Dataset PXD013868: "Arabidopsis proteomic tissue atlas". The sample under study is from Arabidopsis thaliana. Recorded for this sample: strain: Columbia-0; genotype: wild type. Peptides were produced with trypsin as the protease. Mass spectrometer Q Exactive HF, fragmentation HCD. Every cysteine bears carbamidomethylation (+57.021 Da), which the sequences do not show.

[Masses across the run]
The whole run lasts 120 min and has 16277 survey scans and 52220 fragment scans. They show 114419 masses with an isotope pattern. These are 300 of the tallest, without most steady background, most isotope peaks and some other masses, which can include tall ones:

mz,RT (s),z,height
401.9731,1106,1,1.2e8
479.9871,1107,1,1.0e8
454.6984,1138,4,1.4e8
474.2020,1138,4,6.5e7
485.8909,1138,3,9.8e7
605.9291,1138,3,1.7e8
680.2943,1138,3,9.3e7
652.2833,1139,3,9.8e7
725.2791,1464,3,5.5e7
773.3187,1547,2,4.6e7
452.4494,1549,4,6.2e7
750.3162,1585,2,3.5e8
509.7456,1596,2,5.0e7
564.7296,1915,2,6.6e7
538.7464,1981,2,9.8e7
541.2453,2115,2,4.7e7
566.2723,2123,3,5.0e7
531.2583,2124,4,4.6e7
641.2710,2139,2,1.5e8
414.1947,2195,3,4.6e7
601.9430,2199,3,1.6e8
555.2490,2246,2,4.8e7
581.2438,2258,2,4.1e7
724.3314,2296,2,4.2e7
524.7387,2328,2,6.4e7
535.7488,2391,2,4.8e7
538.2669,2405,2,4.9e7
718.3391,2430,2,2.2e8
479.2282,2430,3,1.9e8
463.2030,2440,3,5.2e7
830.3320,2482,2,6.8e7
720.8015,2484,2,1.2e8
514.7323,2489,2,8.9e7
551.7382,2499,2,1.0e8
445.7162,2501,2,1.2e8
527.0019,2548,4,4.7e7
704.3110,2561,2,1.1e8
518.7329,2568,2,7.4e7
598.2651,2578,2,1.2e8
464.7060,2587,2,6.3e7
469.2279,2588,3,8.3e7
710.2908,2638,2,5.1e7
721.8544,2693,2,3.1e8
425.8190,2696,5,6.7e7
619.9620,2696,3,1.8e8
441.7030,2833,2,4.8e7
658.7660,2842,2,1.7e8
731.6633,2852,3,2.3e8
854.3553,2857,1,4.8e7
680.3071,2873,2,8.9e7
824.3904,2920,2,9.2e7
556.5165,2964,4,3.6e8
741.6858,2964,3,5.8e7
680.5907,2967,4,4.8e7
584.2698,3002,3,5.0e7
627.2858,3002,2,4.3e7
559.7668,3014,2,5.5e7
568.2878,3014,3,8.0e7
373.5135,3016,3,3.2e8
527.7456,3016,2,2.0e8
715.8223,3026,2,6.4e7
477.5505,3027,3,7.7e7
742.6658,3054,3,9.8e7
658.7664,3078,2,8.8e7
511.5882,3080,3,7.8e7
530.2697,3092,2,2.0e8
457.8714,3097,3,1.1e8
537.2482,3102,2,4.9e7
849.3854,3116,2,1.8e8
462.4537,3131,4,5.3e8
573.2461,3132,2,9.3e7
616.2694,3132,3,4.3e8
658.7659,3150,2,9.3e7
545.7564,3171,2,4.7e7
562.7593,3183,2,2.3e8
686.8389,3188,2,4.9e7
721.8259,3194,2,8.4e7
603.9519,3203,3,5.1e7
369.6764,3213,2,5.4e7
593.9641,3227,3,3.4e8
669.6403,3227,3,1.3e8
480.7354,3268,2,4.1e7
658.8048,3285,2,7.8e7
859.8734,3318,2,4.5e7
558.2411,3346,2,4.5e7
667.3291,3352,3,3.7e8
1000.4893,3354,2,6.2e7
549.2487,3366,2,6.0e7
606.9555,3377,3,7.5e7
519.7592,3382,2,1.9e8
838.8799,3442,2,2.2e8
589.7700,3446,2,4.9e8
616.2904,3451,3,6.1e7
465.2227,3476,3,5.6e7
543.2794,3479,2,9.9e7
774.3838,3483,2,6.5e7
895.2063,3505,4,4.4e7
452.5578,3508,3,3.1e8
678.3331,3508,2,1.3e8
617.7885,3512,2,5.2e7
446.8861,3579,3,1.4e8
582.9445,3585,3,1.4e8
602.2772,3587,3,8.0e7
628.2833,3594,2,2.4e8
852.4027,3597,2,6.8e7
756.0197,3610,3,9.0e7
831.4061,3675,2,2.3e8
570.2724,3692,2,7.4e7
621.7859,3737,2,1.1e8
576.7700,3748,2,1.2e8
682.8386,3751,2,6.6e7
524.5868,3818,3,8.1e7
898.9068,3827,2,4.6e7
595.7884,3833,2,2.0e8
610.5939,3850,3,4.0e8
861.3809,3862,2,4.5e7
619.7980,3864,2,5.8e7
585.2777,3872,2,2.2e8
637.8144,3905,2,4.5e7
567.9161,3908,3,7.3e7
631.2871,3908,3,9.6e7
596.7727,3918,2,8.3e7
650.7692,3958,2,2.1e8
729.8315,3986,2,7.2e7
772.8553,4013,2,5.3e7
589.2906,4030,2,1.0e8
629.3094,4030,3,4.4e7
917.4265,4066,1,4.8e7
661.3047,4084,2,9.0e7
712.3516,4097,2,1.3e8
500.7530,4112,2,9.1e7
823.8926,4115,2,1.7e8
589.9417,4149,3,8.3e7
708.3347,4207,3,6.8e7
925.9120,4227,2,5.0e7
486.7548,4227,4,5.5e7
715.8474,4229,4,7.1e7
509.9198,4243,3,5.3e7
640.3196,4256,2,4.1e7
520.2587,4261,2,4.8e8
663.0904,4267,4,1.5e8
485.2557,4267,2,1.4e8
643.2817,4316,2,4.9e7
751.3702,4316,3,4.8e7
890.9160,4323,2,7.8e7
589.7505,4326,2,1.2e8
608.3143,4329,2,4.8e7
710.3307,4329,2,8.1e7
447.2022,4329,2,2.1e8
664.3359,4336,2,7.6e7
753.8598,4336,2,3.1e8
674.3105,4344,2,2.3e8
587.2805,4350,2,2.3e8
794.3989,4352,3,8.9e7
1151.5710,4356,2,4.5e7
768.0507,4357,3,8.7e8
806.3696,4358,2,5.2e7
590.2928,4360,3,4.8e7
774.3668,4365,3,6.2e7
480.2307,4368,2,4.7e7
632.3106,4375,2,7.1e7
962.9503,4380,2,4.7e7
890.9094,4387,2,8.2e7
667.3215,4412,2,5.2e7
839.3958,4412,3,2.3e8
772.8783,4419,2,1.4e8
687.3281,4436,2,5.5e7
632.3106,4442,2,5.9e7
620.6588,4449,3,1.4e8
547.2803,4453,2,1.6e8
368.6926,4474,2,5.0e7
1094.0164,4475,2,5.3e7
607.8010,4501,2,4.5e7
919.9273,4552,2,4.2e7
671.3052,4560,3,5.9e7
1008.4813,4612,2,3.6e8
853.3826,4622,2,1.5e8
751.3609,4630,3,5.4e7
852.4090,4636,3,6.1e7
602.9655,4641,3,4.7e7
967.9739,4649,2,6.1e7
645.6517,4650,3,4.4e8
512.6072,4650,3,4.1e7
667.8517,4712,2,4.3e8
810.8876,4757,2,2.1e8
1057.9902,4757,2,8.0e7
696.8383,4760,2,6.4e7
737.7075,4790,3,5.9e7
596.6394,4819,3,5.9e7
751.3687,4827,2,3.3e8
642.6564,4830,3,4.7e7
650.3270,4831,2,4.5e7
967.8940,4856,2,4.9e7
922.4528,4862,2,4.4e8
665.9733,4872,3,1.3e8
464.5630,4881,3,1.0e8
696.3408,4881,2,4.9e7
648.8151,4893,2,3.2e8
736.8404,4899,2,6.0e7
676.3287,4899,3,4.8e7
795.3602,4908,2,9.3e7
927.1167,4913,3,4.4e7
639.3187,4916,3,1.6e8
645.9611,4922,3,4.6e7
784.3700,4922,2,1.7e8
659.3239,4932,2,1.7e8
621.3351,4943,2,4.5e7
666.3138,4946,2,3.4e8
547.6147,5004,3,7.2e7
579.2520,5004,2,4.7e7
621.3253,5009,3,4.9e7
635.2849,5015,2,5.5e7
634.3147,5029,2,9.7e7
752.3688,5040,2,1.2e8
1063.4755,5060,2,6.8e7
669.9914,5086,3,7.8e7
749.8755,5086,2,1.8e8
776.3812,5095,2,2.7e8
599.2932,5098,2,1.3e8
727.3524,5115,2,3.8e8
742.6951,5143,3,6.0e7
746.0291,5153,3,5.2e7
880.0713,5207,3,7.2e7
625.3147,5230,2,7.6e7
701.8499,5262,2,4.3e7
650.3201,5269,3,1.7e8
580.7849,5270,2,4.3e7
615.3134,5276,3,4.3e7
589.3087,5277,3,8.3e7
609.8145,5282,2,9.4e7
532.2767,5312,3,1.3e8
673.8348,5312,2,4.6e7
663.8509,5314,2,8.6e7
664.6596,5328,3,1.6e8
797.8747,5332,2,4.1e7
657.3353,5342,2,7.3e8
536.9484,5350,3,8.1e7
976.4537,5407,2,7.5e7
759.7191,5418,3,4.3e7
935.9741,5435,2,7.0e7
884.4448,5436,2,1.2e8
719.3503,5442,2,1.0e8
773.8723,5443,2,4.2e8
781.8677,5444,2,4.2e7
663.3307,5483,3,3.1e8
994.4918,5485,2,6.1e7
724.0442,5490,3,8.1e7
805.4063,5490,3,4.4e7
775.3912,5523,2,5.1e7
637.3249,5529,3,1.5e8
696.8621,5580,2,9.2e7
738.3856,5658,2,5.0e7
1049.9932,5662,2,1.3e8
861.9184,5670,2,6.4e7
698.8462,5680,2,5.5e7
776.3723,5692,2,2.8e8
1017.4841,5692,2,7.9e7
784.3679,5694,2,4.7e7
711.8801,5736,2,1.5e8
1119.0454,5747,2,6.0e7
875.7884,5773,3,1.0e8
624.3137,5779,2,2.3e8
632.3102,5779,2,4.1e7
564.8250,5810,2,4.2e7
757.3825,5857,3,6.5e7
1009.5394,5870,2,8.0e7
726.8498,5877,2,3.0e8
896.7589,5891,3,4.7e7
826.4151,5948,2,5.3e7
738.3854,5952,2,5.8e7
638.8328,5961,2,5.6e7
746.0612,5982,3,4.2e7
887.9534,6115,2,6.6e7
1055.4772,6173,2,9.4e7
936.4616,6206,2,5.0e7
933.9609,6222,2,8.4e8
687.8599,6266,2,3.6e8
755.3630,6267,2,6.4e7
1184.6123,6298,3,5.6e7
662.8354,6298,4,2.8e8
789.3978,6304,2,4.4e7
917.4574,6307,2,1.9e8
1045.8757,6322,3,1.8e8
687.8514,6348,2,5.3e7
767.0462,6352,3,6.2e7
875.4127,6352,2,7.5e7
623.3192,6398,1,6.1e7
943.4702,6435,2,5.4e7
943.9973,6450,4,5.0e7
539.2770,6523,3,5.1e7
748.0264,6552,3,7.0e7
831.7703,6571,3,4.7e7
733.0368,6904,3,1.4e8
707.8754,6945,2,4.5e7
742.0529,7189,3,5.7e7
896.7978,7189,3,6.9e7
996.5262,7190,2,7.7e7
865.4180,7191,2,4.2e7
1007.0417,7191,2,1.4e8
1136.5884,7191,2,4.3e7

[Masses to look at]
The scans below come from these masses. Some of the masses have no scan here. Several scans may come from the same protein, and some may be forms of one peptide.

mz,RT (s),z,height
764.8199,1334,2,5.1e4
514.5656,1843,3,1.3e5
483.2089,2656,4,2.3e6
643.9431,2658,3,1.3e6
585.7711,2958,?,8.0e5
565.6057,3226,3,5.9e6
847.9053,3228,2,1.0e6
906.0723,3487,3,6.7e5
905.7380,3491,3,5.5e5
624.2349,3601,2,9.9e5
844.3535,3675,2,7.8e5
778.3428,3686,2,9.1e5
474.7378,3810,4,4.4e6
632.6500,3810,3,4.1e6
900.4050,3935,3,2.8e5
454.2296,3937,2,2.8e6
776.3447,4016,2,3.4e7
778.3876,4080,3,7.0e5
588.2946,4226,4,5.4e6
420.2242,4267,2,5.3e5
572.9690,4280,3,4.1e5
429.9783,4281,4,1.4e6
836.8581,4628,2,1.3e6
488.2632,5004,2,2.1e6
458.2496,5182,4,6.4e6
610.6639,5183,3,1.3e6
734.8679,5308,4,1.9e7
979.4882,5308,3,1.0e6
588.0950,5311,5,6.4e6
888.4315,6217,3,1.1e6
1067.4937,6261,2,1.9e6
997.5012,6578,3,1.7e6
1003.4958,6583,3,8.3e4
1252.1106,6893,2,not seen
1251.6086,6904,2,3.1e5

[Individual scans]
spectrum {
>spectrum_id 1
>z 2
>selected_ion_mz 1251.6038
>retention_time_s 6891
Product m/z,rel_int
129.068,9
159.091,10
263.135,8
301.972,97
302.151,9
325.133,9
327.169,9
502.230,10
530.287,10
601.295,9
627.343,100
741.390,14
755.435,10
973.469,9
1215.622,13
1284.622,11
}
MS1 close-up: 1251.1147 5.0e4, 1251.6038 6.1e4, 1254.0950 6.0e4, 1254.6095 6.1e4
Proposed sequence: LADAMVTW[Oxidation]IEAWDELNPPAASGK as its M+1 isotope
Confidence in the match: likely
Lower-ranked matches: LADAM[Oxidation]VTWIEAWDELNPPAASGK as its M+1 isotope (long shot); LADAMVTWIEAW[Oxidation]DELNPPAASGK as its M+1 isotope (long shot)
Too few site-determining ions to place the modification firmly.
Source protein: UDP-arabinopyranose mutase 2 (RGP2, Q9LFW1)
Fragment assignments (first sequence): y6 at 530.287, y7 at 627.343, y8 at 741.390, y12 at 1284.622, b5 at 502.230, b6 at 601.295, internal-AMV at 302.151, immonium W at 159.091

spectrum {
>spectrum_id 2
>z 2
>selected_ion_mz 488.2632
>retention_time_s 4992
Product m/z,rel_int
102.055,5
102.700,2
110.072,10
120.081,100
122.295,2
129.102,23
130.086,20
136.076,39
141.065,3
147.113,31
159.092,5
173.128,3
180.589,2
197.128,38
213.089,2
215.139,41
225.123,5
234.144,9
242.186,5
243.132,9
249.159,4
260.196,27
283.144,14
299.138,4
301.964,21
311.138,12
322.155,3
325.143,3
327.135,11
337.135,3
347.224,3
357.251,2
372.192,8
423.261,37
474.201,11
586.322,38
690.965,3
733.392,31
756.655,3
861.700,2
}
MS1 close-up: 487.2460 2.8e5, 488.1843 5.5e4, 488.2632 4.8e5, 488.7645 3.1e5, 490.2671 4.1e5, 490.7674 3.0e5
Proposed sequence: ELFYYLK
Confidence in the match: very likely
Source protein: Lipase-like C-terminal domain-containing protein (At1g10740, A0A178WM50)
Fragment assignments: y1 at 147.113, y2 at 260.196, y3 at 423.261, y4 at 586.322, y5 at 733.392, b2 at 243.132, y1-H2O at 129.102, y1-NH3 at 130.086, y2-H2O at 242.186, b2-H2O at 225.123, b3-H2O at 372.192, a1 at 102.055, a2 at 215.139, internal-FY-CO at 283.144, internal-YY-CO at 299.138, internal-FY at 311.138, internal-YY at 327.135, internal-FYY at 474.201, immonium F at 120.081, immonium Y at 136.076

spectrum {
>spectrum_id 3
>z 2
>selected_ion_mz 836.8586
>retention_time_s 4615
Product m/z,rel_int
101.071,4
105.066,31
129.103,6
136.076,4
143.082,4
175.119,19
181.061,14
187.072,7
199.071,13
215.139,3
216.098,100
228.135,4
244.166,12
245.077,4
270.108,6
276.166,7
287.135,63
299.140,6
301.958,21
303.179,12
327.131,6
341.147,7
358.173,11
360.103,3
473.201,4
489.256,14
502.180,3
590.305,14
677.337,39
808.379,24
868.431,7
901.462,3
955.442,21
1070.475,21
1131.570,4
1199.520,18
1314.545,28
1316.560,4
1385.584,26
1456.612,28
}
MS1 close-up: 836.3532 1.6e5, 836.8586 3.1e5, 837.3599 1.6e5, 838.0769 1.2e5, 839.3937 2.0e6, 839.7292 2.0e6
Proposed sequence: SQAADEDFMSTWQR as its M+1 isotope
Confidence in the match: near certain
Source protein: Rab-GAP TBC domain-containing protein (At5g41940, A0A178UT72)
Fragment assignments: y1 at 175.119, y2 at 303.179, y3 at 489.256, y4 at 590.305, y5 at 677.337, y6 at 808.379, y7 at 955.442, y8 at 1070.475, y9 at 1199.520, y10 at 1314.545, y11 at 1385.584, y12 at 1456.612, b2 at 216.098, b3 at 287.135, b4 at 358.173, b5 at 473.201, b2-NH3 at 199.071, b3-NH3 at 270.108, b4-NH3 at 341.147, internal-AA at 143.082, internal-AD at 187.072, internal-DE at 245.077, internal-DED at 360.103, immonium Q at 101.071

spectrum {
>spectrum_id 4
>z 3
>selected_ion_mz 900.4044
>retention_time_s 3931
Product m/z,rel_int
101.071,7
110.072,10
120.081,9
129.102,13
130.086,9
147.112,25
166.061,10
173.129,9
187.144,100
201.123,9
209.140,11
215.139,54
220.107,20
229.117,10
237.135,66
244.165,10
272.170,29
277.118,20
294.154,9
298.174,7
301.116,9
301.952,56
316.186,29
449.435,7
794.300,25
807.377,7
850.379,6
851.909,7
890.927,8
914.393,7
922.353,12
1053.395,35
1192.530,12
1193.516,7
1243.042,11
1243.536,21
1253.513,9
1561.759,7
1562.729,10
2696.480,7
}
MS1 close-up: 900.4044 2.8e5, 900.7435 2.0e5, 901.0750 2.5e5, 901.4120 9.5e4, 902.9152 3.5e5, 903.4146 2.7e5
Proposed sequence: TITVDESEKLNSESIMQDENCEK
Confidence in the match: very likely
Source protein: Rab-GAP TBC domain-containing protein (At5g41940, A0A178UT72)
Fragment assignments: y1 at 147.112, y6 at 794.300, y7 at 922.353, y8 at 1053.395, y10 at 1253.513, y21(2+) at 1243.042, b2 at 215.139, b3 at 316.186, y1-H2O at 129.102, y1-NH3 at 130.086, b3-H2O at 298.174, a2 at 187.144, internal-TV-CO at 173.129, internal-TV at 201.123, immonium Q at 101.071, y21(2+)+i at 1243.536

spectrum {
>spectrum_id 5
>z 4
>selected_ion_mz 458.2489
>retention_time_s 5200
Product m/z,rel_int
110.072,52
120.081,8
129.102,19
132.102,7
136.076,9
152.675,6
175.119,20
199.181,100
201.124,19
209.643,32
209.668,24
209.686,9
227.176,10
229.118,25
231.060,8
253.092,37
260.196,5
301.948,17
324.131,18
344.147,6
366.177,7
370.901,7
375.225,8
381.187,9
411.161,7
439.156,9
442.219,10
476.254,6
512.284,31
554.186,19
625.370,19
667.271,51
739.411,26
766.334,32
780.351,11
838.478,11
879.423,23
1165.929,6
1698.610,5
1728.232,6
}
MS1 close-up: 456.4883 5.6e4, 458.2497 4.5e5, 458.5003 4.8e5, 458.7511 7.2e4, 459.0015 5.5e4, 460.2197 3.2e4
Proposed sequence: LLDDAHDLVVNLHDKI
Confidence in the match: near certain
Source protein: Rab-GAP TBC domain-containing protein (At5g41940, A0A178UT72)
Fragment assignments: y1 at 132.102, y2 at 260.196, y3 at 375.225, y4 at 512.284, y5 at 625.370, y6 at 739.411, y7 at 838.478, b2 at 227.176, b7 at 780.351, a2 at 199.181, internal-DAH at 324.131, internal-LDD at 344.147, internal-HDL at 366.177, internal-HDK at 381.187, internal-DDAH at 439.156, immonium H at 110.072

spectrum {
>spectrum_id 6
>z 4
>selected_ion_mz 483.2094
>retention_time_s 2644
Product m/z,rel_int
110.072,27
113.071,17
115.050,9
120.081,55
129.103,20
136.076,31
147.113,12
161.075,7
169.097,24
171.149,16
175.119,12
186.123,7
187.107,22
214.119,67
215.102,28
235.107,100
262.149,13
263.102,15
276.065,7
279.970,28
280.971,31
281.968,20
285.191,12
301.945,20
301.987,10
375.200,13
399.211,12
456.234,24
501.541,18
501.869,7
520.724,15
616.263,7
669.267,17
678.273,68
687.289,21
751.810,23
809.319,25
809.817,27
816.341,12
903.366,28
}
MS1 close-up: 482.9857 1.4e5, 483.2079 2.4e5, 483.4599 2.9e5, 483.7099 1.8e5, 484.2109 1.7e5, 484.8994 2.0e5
Proposed sequence: GGVVDFGEEHSEACGHSR
Confidence in the match: near certain
Source protein: Lipase-like C-terminal domain-containing protein (At1g10740, A0A178WM50)
Fragment assignments: y1 at 175.119, y2 at 262.149, y3 at 399.211, y4 at 456.234, y5 at 616.263, y7 at 816.341, y8 at 903.366, y9(2+) at 520.724, y12(2+) at 678.273, y13(2+) at 751.810, y13(3+) at 501.541, y14(2+) at 809.319, b2 at 115.050, b3 at 214.119, y12-H2O(2+) at 669.267, a3 at 186.123, internal-VD-CO at 187.107, internal-VD at 215.102, internal-DF-CO at 235.107, internal-DF at 263.102, immonium H at 110.072, immonium F at 120.081, y14(2+)+i at 809.817

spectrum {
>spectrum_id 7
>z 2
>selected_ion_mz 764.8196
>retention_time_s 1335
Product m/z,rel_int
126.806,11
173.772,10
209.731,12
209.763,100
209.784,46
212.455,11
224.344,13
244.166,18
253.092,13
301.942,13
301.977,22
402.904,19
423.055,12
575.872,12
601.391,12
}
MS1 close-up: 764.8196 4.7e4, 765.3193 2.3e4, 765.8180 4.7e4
Proposed sequence: HDEQMAGSGEGDAPK
Confidence in the match: toss-up
Source protein: Dentin sialophosphoprotein-like protein (F13G24.180, Q9SD86), if the peptide is right
Fragment assignments: y2 at 244.166, b2 at 253.092

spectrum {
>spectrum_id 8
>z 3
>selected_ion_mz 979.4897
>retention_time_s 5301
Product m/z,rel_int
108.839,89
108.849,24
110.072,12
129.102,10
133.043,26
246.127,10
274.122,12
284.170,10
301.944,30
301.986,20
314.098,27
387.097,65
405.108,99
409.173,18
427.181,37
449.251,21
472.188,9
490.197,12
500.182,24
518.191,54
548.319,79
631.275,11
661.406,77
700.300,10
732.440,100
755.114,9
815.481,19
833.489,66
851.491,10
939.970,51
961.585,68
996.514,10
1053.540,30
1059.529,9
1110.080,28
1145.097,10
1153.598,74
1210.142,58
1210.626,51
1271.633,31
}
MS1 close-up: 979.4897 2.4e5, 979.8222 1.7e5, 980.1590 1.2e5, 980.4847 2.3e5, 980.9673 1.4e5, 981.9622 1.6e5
Proposed sequence: EDCILSLNIPLHEATNKDELEAFHK
Confidence in the match: very likely
Source protein: Ubiquitin carboxyl-terminal hydrolase 14 (UBP14, Q8L6Y1)
Fragment assignments: y2 at 284.170, y16(2+) at 939.970, y17(2+) at 996.514, y18(2+) at 1053.540, y19(2+) at 1110.080, y20(2+) at 1153.598, y21(2+) at 1210.142, b3 at 405.108, b4 at 518.191, b5 at 631.275, y1-H2O at 129.102, y20-NH3(2+) at 1145.097, b3-H2O at 387.097, b4-H2O at 500.182, b6-H2O at 700.300, a4 at 490.197, immonium H at 110.072, immonium C(cam) at 133.043

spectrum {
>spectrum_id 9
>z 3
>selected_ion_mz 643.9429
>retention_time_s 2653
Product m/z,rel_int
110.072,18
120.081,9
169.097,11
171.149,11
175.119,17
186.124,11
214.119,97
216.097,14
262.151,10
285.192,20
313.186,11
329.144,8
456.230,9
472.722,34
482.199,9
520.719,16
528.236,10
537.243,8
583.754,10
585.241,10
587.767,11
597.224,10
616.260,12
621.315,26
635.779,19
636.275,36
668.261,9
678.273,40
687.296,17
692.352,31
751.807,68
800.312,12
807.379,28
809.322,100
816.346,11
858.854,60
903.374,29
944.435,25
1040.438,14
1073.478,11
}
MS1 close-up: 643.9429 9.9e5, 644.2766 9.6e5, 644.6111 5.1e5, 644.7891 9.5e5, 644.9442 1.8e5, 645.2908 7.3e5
The same neutral mass as scan 6, at another charge and at about the same time. Recurring here: that scan's y4, y5, y7, y8, y9(2+), y12(2+), y13(2+) and y14(2+).
Proposed sequence: GGVVDFGEEHSEACGHSR
Confidence in the match: near certain
Source protein: Lipase-like C-terminal domain-containing protein (At1g10740, A0A178WM50)
Fragment assignments: y1 at 175.119, y2 at 262.151, y4 at 456.230, y5 at 616.260, y6 at 687.296, y7 at 816.346, y8 at 903.374, y9 at 1040.438, y9(2+) at 520.719, y10(2+) at 585.241, y12(2+) at 678.273, y13(2+) at 751.807, y14(2+) at 809.322, y15(2+) at 858.854, b3 at 214.119, b4 at 313.186, y14-H2O(2+) at 800.312, a3 at 186.124, a4 at 285.192, immonium H at 110.072, immonium F at 120.081
Likely co-fragmented peptide: NTEHDAPYWR, charge 2, m/z 644.79; its peaks: b2 at 216.097, b4 at 482.199, b5 at 597.224, y4 at 621.315, b6 at 668.261, y5 at 692.352, y6 at 807.379, y7 at 944.435, y8 at 1073.478

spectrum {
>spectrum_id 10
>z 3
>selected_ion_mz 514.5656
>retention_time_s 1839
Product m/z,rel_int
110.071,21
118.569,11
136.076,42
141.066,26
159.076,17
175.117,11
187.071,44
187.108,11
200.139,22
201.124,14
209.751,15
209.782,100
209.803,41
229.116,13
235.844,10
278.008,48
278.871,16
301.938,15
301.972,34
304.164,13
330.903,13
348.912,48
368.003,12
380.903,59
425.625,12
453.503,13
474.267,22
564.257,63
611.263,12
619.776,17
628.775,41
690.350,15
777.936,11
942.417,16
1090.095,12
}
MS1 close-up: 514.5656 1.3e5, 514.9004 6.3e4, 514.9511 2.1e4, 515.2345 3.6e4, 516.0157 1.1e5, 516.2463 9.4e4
Proposed sequence: ADVEGQDHTN[Deamidated]GIER
Confidence in the match: very likely
Source protein: Vesicle-fusing ATPase (NSF, Q9M0Y8)
Fragment assignments: y1 at 175.117, y2 at 304.164, y4 at 474.267, y6 at 690.350, y8 at 942.417, y10(2+) at 564.257, y11(2+) at 628.775, b2 at 187.071, b12(2+) at 619.776, b12-NH3(2+) at 611.263, a2 at 159.076, immonium H at 110.071

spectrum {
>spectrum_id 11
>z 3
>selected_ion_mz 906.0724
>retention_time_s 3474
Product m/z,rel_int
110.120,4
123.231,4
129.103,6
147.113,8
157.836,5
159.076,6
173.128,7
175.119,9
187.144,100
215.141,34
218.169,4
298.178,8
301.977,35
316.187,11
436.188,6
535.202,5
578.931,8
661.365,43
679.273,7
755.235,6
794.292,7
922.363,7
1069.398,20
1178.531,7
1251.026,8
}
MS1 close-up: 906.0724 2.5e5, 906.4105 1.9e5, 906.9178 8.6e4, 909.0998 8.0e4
Proposed sequence: TITVDESEKLNSESIM[Oxidation]QDENCEK as its M+1 isotope
Confidence in the match: very likely
Source protein: Rab-GAP TBC domain-containing protein (At5g41940, A0A178UT72)
Fragment assignments: y1 at 147.113, y3 at 436.188, y5 at 679.273, y6 at 794.292, y7 at 922.363, y8 at 1069.398, y8(2+) at 535.202, y21(2+) at 1251.026, b2 at 215.141, b3 at 316.187, y1-H2O at 129.103, b3-H2O at 298.178, a2 at 187.144

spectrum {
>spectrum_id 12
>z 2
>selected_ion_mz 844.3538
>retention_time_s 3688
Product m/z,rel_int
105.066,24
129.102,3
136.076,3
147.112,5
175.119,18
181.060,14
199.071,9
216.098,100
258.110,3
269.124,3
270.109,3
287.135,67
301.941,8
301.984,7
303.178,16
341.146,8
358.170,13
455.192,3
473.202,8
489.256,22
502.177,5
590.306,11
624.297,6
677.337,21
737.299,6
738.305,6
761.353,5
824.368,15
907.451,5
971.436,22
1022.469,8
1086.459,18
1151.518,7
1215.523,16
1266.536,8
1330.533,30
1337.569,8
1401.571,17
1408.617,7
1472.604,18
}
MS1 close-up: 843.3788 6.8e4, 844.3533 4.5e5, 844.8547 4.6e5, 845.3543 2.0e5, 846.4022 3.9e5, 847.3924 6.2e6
Proposed sequence: SQAADEDFM[Oxidation]STWQR
Confidence in the match: near certain
Source protein: Rab-GAP TBC domain-containing protein (At5g41940, A0A178UT72)
Fragment assignments: y1 at 175.119, y2 at 303.178, y3 at 489.256, y4 at 590.306, y5 at 677.337, y6 at 824.368, y7 at 971.436, y8 at 1086.459, y9 at 1215.523, y10 at 1330.533, y11 at 1401.571, y12 at 1472.604, b2 at 216.098, b3 at 287.135, b4 at 358.170, b5 at 473.202, y8-CH4SO at 1022.469, y9-CH4SO at 1151.518, y10-CH4SO at 1266.536, y11-CH4SO at 1337.569, y12-CH4SO at 1408.617, b2-NH3 at 199.071, b3-H2O at 269.124, b3-NH3 at 270.109, b4-NH3 at 341.146, b5-H2O at 455.192, internal-AAD at 258.110

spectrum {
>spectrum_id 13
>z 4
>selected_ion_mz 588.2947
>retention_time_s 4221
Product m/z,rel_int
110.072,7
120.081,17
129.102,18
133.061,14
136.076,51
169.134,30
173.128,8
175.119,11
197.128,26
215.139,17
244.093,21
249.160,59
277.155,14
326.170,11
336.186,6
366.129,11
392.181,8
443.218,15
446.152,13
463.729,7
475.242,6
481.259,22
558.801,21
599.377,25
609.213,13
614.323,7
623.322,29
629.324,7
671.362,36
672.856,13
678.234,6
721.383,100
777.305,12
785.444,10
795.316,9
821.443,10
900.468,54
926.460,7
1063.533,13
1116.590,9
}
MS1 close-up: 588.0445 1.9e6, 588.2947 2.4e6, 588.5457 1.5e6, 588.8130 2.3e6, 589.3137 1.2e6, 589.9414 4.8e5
Proposed sequence: DQSDYVSIPVEGPYKPVHYR as its M+1 isotope
Confidence in the match: very likely
Source protein: Adenosylhomocysteinase 2 (SAHH2, Q9LK36)
Fragment assignments: y1 at 175.119, y3 at 475.242, y5 at 671.362, y5(2+) at 336.186, y9 at 1116.590, y9(2+) at 558.801, y10(2+) at 623.322, y11(2+) at 672.856, y12(2+) at 721.383, y12(3+) at 481.259, y14(2+) at 821.443, b2 at 244.093, b4 at 446.152, b5 at 609.213, b7 at 795.316, y10-H2O(2+) at 614.323, b7-H2O at 777.305, internal-PV-CO at 169.134, internal-PV at 197.128, internal-PVE at 326.170, internal-SDY at 366.129, immonium H at 110.072, immonium Y at 136.076
Likely co-fragmented peptide: LYDADPELLK, charge 2, m/z 588.81; its peaks: b2 at 277.155, b3 at 392.181, y5 at 599.377, y7 at 785.444, y8 at 900.468, y9 at 1063.533

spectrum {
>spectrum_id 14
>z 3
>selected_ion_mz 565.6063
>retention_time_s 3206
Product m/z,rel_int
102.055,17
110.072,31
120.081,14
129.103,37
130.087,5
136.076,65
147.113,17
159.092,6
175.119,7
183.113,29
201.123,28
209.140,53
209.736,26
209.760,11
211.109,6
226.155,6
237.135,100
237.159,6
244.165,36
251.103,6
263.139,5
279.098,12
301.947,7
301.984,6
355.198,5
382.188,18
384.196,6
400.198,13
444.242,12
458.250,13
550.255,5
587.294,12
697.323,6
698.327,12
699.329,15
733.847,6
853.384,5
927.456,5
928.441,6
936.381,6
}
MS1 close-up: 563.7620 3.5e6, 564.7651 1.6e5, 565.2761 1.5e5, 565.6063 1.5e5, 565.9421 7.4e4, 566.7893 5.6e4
Proposed sequence: EVSEWHDAPTVAEPK
Confidence in the match: very likely
Source protein: Octanoyltransferase (MXC9.20, F4K0V9)
Fragment assignments: y1 at 147.113, y2 at 244.165, y4 at 444.242, y13(2+) at 733.847, y1-H2O at 129.103, y1-NH3 at 130.087, y2-H2O at 226.155, y3-H2O at 355.198, b2-H2O at 211.109, b8-H2O at 936.381, a1 at 102.055, a2 at 201.123, immonium H at 110.072, immonium W at 159.092

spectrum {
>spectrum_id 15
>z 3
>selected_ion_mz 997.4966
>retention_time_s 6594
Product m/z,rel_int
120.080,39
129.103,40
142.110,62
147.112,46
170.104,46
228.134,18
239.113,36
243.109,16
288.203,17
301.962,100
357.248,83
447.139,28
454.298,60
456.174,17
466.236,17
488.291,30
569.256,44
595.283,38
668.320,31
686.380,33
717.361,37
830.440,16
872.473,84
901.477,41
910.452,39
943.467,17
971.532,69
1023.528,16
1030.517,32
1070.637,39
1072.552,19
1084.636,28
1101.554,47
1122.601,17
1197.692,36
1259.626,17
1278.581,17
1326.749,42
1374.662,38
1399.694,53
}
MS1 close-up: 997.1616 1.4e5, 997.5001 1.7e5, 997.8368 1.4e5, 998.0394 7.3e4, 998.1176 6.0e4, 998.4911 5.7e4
Proposed sequence: KVLNQLNLFSEDDVDSAAEALNDMPIK as its M+1 isotope
Confidence in the match: likely
Source protein: Vesicle-fusing ATPase (NSF, Q9M0Y8), if the peptide is right
Fragment assignments: y1 at 147.112, y3 at 357.248, y4 at 488.291, y6 at 717.361, y7 at 830.440, y8 at 901.477, y9 at 1030.517, y10 at 1101.554, y12 at 1259.626, y13 at 1374.662, b9 at 1070.637, y1-H2O at 129.103, immonium F at 120.080

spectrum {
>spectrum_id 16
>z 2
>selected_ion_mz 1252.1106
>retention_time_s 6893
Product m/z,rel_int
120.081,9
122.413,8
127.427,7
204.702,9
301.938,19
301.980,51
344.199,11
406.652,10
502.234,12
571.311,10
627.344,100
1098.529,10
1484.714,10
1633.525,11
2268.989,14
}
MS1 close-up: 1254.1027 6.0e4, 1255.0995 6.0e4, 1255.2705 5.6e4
Proposed sequence: LADAMVTW[Oxidation]IEAWDELNPPAASGK as its M+2 isotope
Confidence in the match: toss-up
Lower-ranked matches: LADAM[Oxidation]VTWIEAWDELNPPAASGK as its M+2 isotope (long shot); LADAMVTWIEAW[Oxidation]DELNPPAASGK as its M+2 isotope (long shot)
Too few site-determining ions to place the modification firmly.
Source protein: UDP-arabinopyranose mutase 2 (RGP2, Q9LFW1), if the peptide is right
Fragment assignments (first sequence): y7 at 627.344, y11 at 1098.529, y14 at 1484.714, b5 at 502.234, y4-H2O at 344.199

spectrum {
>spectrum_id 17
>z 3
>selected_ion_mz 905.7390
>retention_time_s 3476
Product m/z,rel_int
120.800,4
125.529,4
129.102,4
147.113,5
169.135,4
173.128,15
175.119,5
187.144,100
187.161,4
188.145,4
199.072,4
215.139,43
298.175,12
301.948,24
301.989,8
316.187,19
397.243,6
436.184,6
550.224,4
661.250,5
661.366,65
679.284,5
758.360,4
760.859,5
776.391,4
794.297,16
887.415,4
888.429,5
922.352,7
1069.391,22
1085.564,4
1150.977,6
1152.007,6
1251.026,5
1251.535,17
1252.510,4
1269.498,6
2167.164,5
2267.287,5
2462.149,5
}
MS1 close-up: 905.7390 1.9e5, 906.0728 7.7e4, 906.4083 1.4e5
Against scan 4, this peptide measures about 16.00 Da heavier. Shared peaks include scan 4's b2, b3, y1, y6 and y7. Shifted by that mass, divided by the ion's charge: that scan's y8 to 1069.391, y10 to 1269.498, y21(2+) to 1251.026.
Proposed sequence: TITVDESEKLNSESIM[Oxidation]QDENCEK
Confidence in the match: near certain
Source protein: Rab-GAP TBC domain-containing protein (At5g41940, A0A178UT72)
Fragment assignments: y1 at 147.113, y3 at 436.184, y4 at 550.224, y5 at 679.284, y6 at 794.297, y7 at 922.352, y8 at 1069.391, y10 at 1269.498, y19(2+) at 1150.977, y21(2+) at 1251.026, b2 at 215.139, b3 at 316.187, y1-H2O at 129.102, y5-H2O at 661.250, b3-H2O at 298.175, b4-H2O at 397.243, b14-H2O(2+) at 758.360, b16-H2O(2+) at 888.429, a2 at 187.144, a2+i at 188.145

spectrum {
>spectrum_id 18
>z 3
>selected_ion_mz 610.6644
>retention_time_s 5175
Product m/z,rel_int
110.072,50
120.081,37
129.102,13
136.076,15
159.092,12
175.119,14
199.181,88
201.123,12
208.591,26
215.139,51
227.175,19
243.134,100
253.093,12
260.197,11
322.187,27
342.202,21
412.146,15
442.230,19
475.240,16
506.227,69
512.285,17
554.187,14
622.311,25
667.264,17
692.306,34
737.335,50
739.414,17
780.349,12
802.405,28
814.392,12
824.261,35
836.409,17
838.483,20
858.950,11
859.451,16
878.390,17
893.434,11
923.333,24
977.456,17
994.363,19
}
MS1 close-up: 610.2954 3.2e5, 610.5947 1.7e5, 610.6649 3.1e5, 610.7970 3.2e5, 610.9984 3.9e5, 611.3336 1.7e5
Same neutral mass as scan 5, in a different charge state and at about the same time. The peaks in common include scan 5's b2, b7, y2, y4, y6 and y7.
Proposed sequence: LLDDAHDLVVNLHDKI
Confidence in the match: near certain
Source protein: Rab-GAP TBC domain-containing protein (At5g41940, A0A178UT72)
Fragment assignments: y2 at 260.197, y4 at 512.285, y6 at 739.414, y7 at 838.483, y14(2+) at 802.405, y15(2+) at 858.950, b2 at 227.175, b3 at 342.202, b7 at 780.349, b8 at 893.434, a2 at 199.181, immonium H at 110.072, y15(2+)+i at 859.451

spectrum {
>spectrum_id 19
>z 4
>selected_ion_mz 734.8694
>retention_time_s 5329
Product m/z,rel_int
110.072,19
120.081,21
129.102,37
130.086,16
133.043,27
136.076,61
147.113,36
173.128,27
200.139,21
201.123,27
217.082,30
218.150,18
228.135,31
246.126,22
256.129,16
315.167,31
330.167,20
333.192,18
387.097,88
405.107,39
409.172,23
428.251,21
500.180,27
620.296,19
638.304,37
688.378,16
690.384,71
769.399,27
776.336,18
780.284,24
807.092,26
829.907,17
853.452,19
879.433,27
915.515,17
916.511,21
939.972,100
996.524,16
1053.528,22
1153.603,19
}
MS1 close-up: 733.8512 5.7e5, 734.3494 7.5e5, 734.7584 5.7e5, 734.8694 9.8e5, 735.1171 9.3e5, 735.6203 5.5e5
The same neutral mass as scan 8, in a different charge state and at about the same time. Shared peaks include scan 8's b3, y16(2+), y17(2+), y18(2+) and y20(2+).
Proposed sequence: EDCILSLNIPLHEATNKDELEAFHK
Confidence in the match: very likely
Source protein: Ubiquitin carboxyl-terminal hydrolase 14 (UBP14, Q8L6Y1)
Fragment assignments: y1 at 147.113, y8(3+) at 330.167, y16(2+) at 939.972, y17(2+) at 996.524, y18(2+) at 1053.528, y20(2+) at 1153.603, y20(3+) at 769.399, y21(3+) at 807.092, b3 at 405.107, y1-H2O at 129.102, y1-NH3 at 130.086, b3-H2O at 387.097, b4-H2O at 500.180, a2 at 217.082, internal-LS-CO at 173.128, internal-LN-CO at 200.139, internal-LS at 201.123, internal-LN at 228.135, internal-SLN at 315.167, internal-LSLN at 428.251, immonium H at 110.072, immonium F at 120.081, immonium C(cam) at 133.043

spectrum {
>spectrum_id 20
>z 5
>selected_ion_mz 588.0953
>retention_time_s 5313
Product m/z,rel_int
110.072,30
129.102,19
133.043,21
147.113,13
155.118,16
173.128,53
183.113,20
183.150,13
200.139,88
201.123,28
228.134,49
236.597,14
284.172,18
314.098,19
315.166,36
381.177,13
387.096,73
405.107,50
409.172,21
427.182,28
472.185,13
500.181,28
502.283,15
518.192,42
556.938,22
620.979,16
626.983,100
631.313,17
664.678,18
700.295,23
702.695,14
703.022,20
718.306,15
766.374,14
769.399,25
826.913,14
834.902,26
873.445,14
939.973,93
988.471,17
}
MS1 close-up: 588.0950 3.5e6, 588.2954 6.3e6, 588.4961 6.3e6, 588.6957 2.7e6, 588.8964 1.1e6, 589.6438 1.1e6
Same neutral mass as scan 8, at another charge and at about the same time. Shared peaks include that scan's b3, b4, y2 and y16(2+).
Proposed sequence: EDCILSLNIPLHEATNKDELEAFHK
Confidence in the match: near certain
Source protein: Ubiquitin carboxyl-terminal hydrolase 14 (UBP14, Q8L6Y1)
Fragment assignments: y1 at 147.113, y2 at 284.172, y4 at 502.283, y7 at 873.445, y8 at 988.471, y13(2+) at 766.374, y14(2+) at 834.902, y14(3+) at 556.938, y16(2+) at 939.973, y16(3+) at 626.983, y17(3+) at 664.678, y18(3+) at 702.695, y20(3+) at 769.399, b3 at 405.107, b4 at 518.192, b6 at 718.306, y1-H2O at 129.102, b3-H2O at 387.096, b4-H2O at 500.181, b6-H2O at 700.295, internal-LS-CO at 173.128, internal-LS-H2O at 183.113, internal-LN-CO at 200.139, internal-LS at 201.123, internal-LN at 228.134, internal-SLN at 315.166, immonium H at 110.072, immonium C(cam) at 133.043

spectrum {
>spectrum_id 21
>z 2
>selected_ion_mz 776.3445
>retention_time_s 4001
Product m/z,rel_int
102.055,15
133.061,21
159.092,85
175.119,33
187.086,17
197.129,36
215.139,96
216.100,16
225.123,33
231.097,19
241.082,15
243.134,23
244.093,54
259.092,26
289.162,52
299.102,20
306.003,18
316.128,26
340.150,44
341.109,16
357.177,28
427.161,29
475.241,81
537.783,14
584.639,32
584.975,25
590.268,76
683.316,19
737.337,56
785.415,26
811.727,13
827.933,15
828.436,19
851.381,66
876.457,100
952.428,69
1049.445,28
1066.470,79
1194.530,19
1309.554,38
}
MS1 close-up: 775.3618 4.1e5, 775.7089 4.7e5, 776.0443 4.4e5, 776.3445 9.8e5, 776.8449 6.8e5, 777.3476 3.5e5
Proposed sequence: ELDQNTNFDWNR
Confidence in the match: near certain
Source protein: Ubiquitin carboxyl-terminal hydrolase 14 (UBP14, Q8L6Y1)
Fragment assignments: y1 at 175.119, y2 at 289.162, y3 at 475.241, y4 at 590.268, y5 at 737.337, y6 at 851.381, y7 at 952.428, y8 at 1066.470, y9 at 1194.530, y10 at 1309.554, b2 at 243.134, y8-NH3 at 1049.445, b2-H2O at 225.123, b3-H2O at 340.150, a1 at 102.055, a2 at 215.139, internal-NT at 216.100, internal-DQ at 244.093, internal-LDQ at 357.177, immonium W at 159.092

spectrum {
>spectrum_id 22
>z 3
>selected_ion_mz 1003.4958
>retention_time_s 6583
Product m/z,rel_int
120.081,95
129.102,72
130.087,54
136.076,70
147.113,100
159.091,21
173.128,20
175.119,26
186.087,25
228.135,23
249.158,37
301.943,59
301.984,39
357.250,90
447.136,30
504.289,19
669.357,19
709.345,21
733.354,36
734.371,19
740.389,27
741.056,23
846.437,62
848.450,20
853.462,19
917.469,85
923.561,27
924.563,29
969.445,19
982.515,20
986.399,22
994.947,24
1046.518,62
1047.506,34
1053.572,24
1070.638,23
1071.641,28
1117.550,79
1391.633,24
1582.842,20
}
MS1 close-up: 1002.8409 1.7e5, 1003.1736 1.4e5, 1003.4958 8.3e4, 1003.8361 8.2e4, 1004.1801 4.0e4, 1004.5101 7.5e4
Proposed sequence: KVLNQLNLFSEDDVDSAAEALNDM[Oxidation]PIK as its M+3 isotope
Confidence in the match: likely
Source protein: Vesicle-fusing ATPase (NSF, Q9M0Y8), if the peptide is right
Fragment assignments: y1 at 147.113, y3 at 357.250, y4 at 504.289, y6 at 733.354, y7 at 846.437, y8 at 917.469, y9 at 1046.518, y10 at 1117.550, b8 at 923.561, b9 at 1070.638, y1-H2O at 129.102, y1-NH3 at 130.087, y6-CH4SO at 669.357, y9-CH4SO at 982.515, internal-LN at 228.135, internal-SEDD at 447.136, immonium F at 120.081, b8+i at 924.563, b9+i at 1071.641

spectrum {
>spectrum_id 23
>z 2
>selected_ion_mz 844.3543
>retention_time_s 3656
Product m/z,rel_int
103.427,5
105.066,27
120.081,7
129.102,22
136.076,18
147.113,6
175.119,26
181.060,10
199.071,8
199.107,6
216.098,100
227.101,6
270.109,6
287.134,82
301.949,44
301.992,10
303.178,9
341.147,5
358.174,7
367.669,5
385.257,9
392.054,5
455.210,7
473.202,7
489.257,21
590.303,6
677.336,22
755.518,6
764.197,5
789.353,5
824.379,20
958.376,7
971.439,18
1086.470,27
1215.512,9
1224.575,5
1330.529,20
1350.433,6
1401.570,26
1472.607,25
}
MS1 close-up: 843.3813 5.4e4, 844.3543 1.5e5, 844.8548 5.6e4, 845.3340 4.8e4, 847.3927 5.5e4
Same precursor as scan 12. The peaks in common include scan 12's y5, y6, y7, y8, y9, y10, y11 and y12.
Proposed sequence: SQAADEDFM[Oxidation]STWQR
Confidence in the match: near certain
Source protein: Rab-GAP TBC domain-containing protein (At5g41940, A0A178UT72)
Fragment assignments: y1 at 175.119, y2 at 303.178, y3 at 489.257, y4 at 590.303, y5 at 677.336, y6 at 824.379, y7 at 971.439, y8 at 1086.470, y9 at 1215.512, y10 at 1330.529, y11 at 1401.570, y12 at 1472.607, b2 at 216.098, b3 at 287.134, b4 at 358.174, b5 at 473.202, b2-NH3 at 199.071, b3-NH3 at 270.109, b4-NH3 at 341.147, immonium F at 120.081

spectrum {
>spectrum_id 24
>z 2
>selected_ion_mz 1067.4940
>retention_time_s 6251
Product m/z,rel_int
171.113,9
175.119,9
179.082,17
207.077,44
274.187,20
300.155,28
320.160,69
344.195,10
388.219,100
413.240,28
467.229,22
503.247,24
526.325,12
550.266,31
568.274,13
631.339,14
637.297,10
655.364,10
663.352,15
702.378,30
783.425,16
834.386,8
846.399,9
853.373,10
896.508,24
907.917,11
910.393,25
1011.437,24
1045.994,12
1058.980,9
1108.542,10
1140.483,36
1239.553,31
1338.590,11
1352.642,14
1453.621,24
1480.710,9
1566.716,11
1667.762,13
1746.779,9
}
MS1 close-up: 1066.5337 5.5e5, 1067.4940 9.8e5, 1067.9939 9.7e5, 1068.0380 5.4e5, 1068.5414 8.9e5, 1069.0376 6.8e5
Proposed sequence: [Carbamyl]-YIFTIDDDCFVAKDPSGK
Confidence in the match: very likely
Source protein: UDP-arabinopyranose mutase 2 (RGP2, Q9LFW1) (or a close relative)
Fragment assignments: y4 at 388.219, y5 at 503.247, y6 at 631.339, y7 at 702.378, y10 at 1108.542, y12 at 1338.590, y13 at 1453.621, y14 at 1566.716, y15 at 1667.762, y15(2+) at 834.386, y16(2+) at 907.917, b1 at 207.077, b2 at 320.160, b3 at 467.229, b4 at 568.274, b14 at 1746.779, y8-H2O at 783.425, b4-H2O at 550.266, b5-H2O at 663.352, a1 at 179.082, precursor-NH3(2+) at 1058.980, internal-VA at 171.113

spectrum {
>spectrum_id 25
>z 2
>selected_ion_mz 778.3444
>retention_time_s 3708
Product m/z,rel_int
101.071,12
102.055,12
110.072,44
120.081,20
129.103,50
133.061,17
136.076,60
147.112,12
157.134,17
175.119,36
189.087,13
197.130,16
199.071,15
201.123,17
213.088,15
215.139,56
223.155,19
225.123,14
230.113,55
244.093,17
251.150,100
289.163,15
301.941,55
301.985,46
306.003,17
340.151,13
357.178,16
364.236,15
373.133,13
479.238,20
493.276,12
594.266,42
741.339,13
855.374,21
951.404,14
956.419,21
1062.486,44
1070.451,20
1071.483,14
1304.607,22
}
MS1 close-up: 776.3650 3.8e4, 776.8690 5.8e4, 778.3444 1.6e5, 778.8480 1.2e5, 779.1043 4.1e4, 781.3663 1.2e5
Against scan 21, this peptide measures about 4.00 Da heavier. Shared peaks include that scan's y1 and y2. Moved by the same mass: that scan's y3 to 479.238, y4 to 594.266, y5 to 741.339, y6 to 855.374, y7 to 956.419.
Proposed sequence: ELDQNTNFDW[Trp->Kynurenin]NR
Confidence in the match: very likely
Source protein: Ubiquitin carboxyl-terminal hydrolase 14 (UBP14, Q8L6Y1)
Fragment assignments: y1 at 175.119, y2 at 289.163, y3 at 479.238, y4 at 594.266, y5 at 741.339, y6 at 855.374, y7 at 956.419, y8 at 1070.451, b2-H2O at 225.123, b3-H2O at 340.151, a1 at 102.055, a2 at 215.139, internal-LDQ at 357.178, immonium Q at 101.071, immonium F at 120.081

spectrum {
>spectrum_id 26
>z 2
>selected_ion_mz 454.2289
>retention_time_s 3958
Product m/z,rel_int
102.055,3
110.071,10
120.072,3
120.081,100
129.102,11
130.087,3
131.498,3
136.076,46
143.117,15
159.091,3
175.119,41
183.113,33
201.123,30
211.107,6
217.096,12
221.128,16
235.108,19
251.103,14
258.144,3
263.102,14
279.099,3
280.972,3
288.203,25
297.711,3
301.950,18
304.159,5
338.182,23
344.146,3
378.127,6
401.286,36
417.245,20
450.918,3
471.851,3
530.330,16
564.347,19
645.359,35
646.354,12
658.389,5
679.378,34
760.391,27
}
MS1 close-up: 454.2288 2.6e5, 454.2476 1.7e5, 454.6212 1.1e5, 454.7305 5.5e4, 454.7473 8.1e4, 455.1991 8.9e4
Proposed sequence: FDDLLER
Confidence in the match: near certain
Source protein: Pre-mRNA-processing protein 40B (PRP40B, F4JCC1)
Fragment assignments: y1 at 175.119, y2 at 304.159, y3 at 417.245, y4 at 530.330, y5 at 645.359, y6 at 760.391, b2 at 263.102, b3 at 378.127, a2 at 235.108, internal-DDL at 344.146, immonium E at 102.055, immonium F at 120.081

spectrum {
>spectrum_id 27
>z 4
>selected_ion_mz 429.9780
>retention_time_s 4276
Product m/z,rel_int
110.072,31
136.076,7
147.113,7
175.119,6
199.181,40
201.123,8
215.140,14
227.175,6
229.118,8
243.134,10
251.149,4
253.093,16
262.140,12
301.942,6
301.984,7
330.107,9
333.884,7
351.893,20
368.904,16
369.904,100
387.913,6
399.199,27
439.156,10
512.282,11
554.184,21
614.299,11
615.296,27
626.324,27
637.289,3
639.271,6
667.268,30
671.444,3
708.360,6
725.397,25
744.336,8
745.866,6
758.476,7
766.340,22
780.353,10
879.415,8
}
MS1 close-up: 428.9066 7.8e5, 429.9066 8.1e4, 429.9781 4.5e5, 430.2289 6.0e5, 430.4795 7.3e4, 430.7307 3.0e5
Against scan 5, the neutral mass is about 113.08 Da lighter. The peaks in common include that scan's b2 and b7. Shifted by that mass: scan 5's y2 to 147.113 (y1 here), y3 to 262.140 (y2 here), y4 to 399.199 (y3 here), y5 to 512.282 (y4 here), y6 to 626.324 (y5 here).
Proposed sequence: LLDDAHDLVVNLHDK
Confidence in the match: near certain
Source protein: Rab-GAP TBC domain-containing protein (At5g41940, A0A178UT72)
Fragment assignments: y1 at 147.113, y2 at 262.140, y3 at 399.199, y4 at 512.282, y5 at 626.324, y6 at 725.397, y13(2+) at 745.866, b2 at 227.175, b7 at 780.353, a2 at 199.181, internal-DDAH at 439.156, immonium H at 110.072

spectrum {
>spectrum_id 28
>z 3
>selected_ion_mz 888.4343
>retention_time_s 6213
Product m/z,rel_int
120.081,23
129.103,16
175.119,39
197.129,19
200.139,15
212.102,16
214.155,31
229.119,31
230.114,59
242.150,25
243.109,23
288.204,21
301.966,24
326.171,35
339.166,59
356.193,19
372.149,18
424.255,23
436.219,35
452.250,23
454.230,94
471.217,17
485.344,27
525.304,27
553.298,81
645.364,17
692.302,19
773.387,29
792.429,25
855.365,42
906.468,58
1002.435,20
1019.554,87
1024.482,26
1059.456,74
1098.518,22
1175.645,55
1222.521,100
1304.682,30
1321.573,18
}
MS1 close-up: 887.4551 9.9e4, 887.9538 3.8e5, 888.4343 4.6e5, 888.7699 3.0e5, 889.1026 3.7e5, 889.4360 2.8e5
Proposed sequence: QLNLFSEDDVDSAAEALNDMPIKK
Confidence in the match: toss-up
Source protein: Vesicle-fusing ATPase (NSF, Q9M0Y8), if the peptide is right
Fragment assignments: y4 at 485.344, y19(2+) at 1024.482, b2 at 242.150, b3 at 356.193, y1-H2O at 129.103, b3-NH3 at 339.166, b4-NH3 at 452.250, a2 at 214.155, immonium F at 120.081

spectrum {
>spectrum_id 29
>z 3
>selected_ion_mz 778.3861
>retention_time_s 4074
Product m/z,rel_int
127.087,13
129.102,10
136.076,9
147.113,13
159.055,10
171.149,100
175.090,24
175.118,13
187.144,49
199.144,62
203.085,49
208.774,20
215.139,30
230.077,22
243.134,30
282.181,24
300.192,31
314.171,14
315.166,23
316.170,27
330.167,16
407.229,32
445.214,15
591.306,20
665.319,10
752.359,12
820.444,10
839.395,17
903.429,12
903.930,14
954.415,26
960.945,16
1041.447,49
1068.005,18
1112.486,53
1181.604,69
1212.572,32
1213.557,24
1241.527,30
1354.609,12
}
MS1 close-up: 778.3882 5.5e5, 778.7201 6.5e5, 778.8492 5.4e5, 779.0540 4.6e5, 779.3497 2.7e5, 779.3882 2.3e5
Proposed sequence: VVTIDSYEDVQTYSEESLKK
Confidence in the match: toss-up
Fragment assignments: y1 at 147.113, y7 at 820.444, y15(2+) at 903.429, y16(2+) at 960.945, y18(2+) at 1068.005, b2 at 199.144, b3 at 300.192, y1-H2O at 129.102, b3-H2O at 282.181, a2 at 171.149, internal-TID at 330.167, immonium Y at 136.076, y15(2+)+i at 903.930

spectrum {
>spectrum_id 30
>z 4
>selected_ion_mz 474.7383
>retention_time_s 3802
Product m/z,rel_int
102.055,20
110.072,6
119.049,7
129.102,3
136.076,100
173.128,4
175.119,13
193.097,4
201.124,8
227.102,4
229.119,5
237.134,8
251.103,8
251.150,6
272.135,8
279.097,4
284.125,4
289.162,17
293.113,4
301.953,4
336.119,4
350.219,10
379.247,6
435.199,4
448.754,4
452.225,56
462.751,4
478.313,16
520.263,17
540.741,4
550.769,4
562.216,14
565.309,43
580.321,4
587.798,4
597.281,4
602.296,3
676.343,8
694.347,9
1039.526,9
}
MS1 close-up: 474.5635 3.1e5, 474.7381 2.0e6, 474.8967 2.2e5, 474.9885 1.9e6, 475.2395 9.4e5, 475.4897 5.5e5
Proposed sequence: KIHVPEGYDYELYNR
Confidence in the match: near certain
Source protein: UDP-arabinopyranose mutase 2 (RGP2, Q9LFW1)
Fragment assignments: y1 at 175.119, y2 at 289.162, y3 at 452.225, y4 at 565.309, y5 at 694.347, b3 at 379.247, b4 at 478.313, b8(2+) at 462.751, b9 at 1039.526, b9(2+) at 520.263, y2-NH3 at 272.135, y3-NH3 at 435.199, y5-H2O at 676.343, internal-PE at 227.102, internal-HV at 237.134, internal-YD-CO at 251.103, internal-IH at 251.150, internal-YD at 279.097, internal-PEG at 284.125, internal-YE at 293.113, internal-GYD at 336.119, internal-IHV at 350.219, internal-PEGYD at 562.216, immonium E at 102.055, immonium H at 110.072, immonium Y at 136.076

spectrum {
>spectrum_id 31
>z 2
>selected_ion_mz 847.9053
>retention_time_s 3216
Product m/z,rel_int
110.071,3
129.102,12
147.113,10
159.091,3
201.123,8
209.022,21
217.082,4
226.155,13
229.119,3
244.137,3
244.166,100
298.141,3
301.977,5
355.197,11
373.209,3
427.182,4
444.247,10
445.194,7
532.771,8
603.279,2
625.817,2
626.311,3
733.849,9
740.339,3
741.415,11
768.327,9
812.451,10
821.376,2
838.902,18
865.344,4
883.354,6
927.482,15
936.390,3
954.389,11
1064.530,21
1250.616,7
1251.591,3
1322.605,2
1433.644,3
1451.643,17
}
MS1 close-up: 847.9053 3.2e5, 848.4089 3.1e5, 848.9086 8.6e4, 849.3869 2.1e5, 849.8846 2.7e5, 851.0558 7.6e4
The same neutral mass as scan 14, at another charge and at about the same time. Shared peaks include that scan's y1, y2, y4 and y13(2+).
Proposed sequence: EVSEWHDAPTVAEPK
Confidence in the match: near certain
Source protein: Octanoyltransferase (MXC9.20, F4K0V9)
Fragment assignments: y1 at 147.113, y2 at 244.166, y3 at 373.209, y4 at 444.247, y7 at 741.415, y8 at 812.451, y9 at 927.482, y10 at 1064.530, y10(2+) at 532.771, y11 at 1250.616, y11(2+) at 625.817, y13(2+) at 733.849, b2 at 229.119, b4 at 445.194, b6 at 768.327, b7 at 883.354, b8 at 954.389, b12 at 1322.605, b13 at 1451.643, y1-H2O at 129.102, y2-H2O at 226.155, y3-H2O at 355.197, b3-H2O at 298.141, b4-H2O at 427.182, b7-H2O at 865.344, b8-H2O at 936.390, b13-H2O at 1433.644, a2 at 201.123, a6 at 740.339, precursor-H2O(2+) at 838.902, internal-SE at 217.082, immonium H at 110.071, immonium W at 159.091

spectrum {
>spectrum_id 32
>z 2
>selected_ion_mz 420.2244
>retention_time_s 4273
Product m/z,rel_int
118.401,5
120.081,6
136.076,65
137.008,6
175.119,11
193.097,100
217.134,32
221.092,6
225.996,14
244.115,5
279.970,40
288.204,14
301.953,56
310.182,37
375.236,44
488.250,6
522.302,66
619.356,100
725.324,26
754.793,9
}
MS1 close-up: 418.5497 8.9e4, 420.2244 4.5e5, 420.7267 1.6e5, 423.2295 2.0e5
Proposed sequence: GYPFSLR
Confidence in the match: near certain
Source protein: UDP-arabinopyranose mutase 2 (RGP2, Q9LFW1) (or a close relative)
Fragment assignments: y1 at 175.119, y2 at 288.204, y3 at 375.236, y4 at 522.302, y5 at 619.356, y5(2+) at 310.182, b2 at 221.092, a2 at 193.097, immonium F at 120.081, immonium Y at 136.076

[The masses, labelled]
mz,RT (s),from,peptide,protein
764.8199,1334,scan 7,HDEQMAGSGEGDAPK (uncertain),"F13G24.180, if the peptide is right"
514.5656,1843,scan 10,ADVEGQDHTN[Deamidated]GIER,NSF
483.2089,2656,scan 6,GGVVDFGEEHSEACGHSR,Lipase-like C-terminal domain-containing protein (A0A178WM50)
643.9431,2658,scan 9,GGVVDFGEEHSEACGHSR,Lipase-like C-terminal domain-containing protein (A0A178WM50)
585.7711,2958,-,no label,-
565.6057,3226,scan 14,EVSEWHDAPTVAEPK,MXC9.20
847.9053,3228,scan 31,EVSEWHDAPTVAEPK,MXC9.20
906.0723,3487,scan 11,TITVDESEKLNSESIM[Oxidation]QDENCEK as its M+1 isotope,Rab-GAP TBC domain-containing protein (A0A178UT72)
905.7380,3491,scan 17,TITVDESEKLNSESIM[Oxidation]QDENCEK,Rab-GAP TBC domain-containing protein (A0A178UT72)
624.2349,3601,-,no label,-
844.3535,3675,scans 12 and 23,SQAADEDFM[Oxidation]STWQR,Rab-GAP TBC domain-containing protein (A0A178UT72)
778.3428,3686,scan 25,ELDQNTNFDW[Trp->Kynurenin]NR,UBP14
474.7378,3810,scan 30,KIHVPEGYDYELYNR,RGP2
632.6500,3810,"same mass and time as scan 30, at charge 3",KIHVPEGYDYELYNR,RGP2
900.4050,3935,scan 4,TITVDESEKLNSESIMQDENCEK,Rab-GAP TBC domain-containing protein (A0A178UT72)
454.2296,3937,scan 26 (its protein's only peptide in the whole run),FDDLLER,PRP40B (rests on one peptide)
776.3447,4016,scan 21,ELDQNTNFDWNR,UBP14
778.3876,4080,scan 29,VVTIDSYEDVQTYSEESLKK (only a guess),-
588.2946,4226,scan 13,DQSDYVSIPVEGPYKPVHYR as its M+1 isotope,SAHH2
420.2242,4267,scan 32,GYPFSLR,RGP2 (or a close relative)
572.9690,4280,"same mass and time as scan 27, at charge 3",LLDDAHDLVVNLHDK,Rab-GAP TBC domain-containing protein (A0A178UT72)
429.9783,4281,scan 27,LLDDAHDLVVNLHDK,Rab-GAP TBC domain-containing protein (A0A178UT72)
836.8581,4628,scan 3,SQAADEDFMSTWQR as its M+1 isotope,Rab-GAP TBC domain-containing protein (A0A178UT72)
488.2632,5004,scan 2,ELFYYLK,Lipase-like C-terminal domain-containing protein (A0A178WM50)
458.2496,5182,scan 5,LLDDAHDLVVNLHDKI,Rab-GAP TBC domain-containing protein (A0A178UT72)
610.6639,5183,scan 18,LLDDAHDLVVNLHDKI,Rab-GAP TBC domain-containing protein (A0A178UT72)
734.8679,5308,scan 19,EDCILSLNIPLHEATNKDELEAFHK,UBP14
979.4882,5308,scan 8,EDCILSLNIPLHEATNKDELEAFHK,UBP14
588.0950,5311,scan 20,EDCILSLNIPLHEATNKDELEAFHK,UBP14
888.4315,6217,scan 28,QLNLFSEDDVDSAAEALNDMPIKK (uncertain),"NSF, if the peptide is right"
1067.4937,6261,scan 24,[Carbamyl]-YIFTIDDDCFVAKDPSGK,RGP2 (or a close relative)
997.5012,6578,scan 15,KVLNQLNLFSEDDVDSAAEALNDMPIK as its M+1 isotope (uncertain),"NSF, if the peptide is right"
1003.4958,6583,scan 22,KVLNQLNLFSEDDVDSAAEALNDM[Oxidation]PIK as its M+3 isotope (uncertain),"NSF, if the peptide is right"
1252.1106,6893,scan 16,LADAMVTW[Oxidation]IEAWDELNPPAASGK as its M+2 isotope (only a guess),"RGP2, if the peptide is right"
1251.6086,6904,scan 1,LADAMVTW[Oxidation]IEAWDELNPPAASGK as its M+1 isotope (site uncertain),RGP2

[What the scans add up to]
- Scans 1, 24, 30 and 32: 4 peptides of UDP-arabinopyranose mutase 2 (RGP2, Q9LFW1). These scans cover residues 58-72, 105-122, 159-165 and 337-359 of its 360 residues. 2 of the peptides could also come from a close relative. Scan 16 may belong here too.
- Scans 2, 6 and 9: 2 peptides of Lipase-like C-terminal domain-containing protein (At1g10740, A0A178WM50). These scans cover residues 116-140 of its 473 residues.
- Scans 3, 4, 5, 11, 12, 17, 18, 23 and 27: 4 peptides of Rab-GAP TBC domain-containing protein (At5g41940, A0A178UT72). These scans cover residues 205-227, 280-293 and 534-549 of its 549 residues.
- Scans 8, 19, 20, 21 and 25: 2 peptides of Ubiquitin carboxyl-terminal hydrolase 14 (UBP14, Q8L6Y1). These scans cover residues 280-291 and 464-488 of its 797 residues.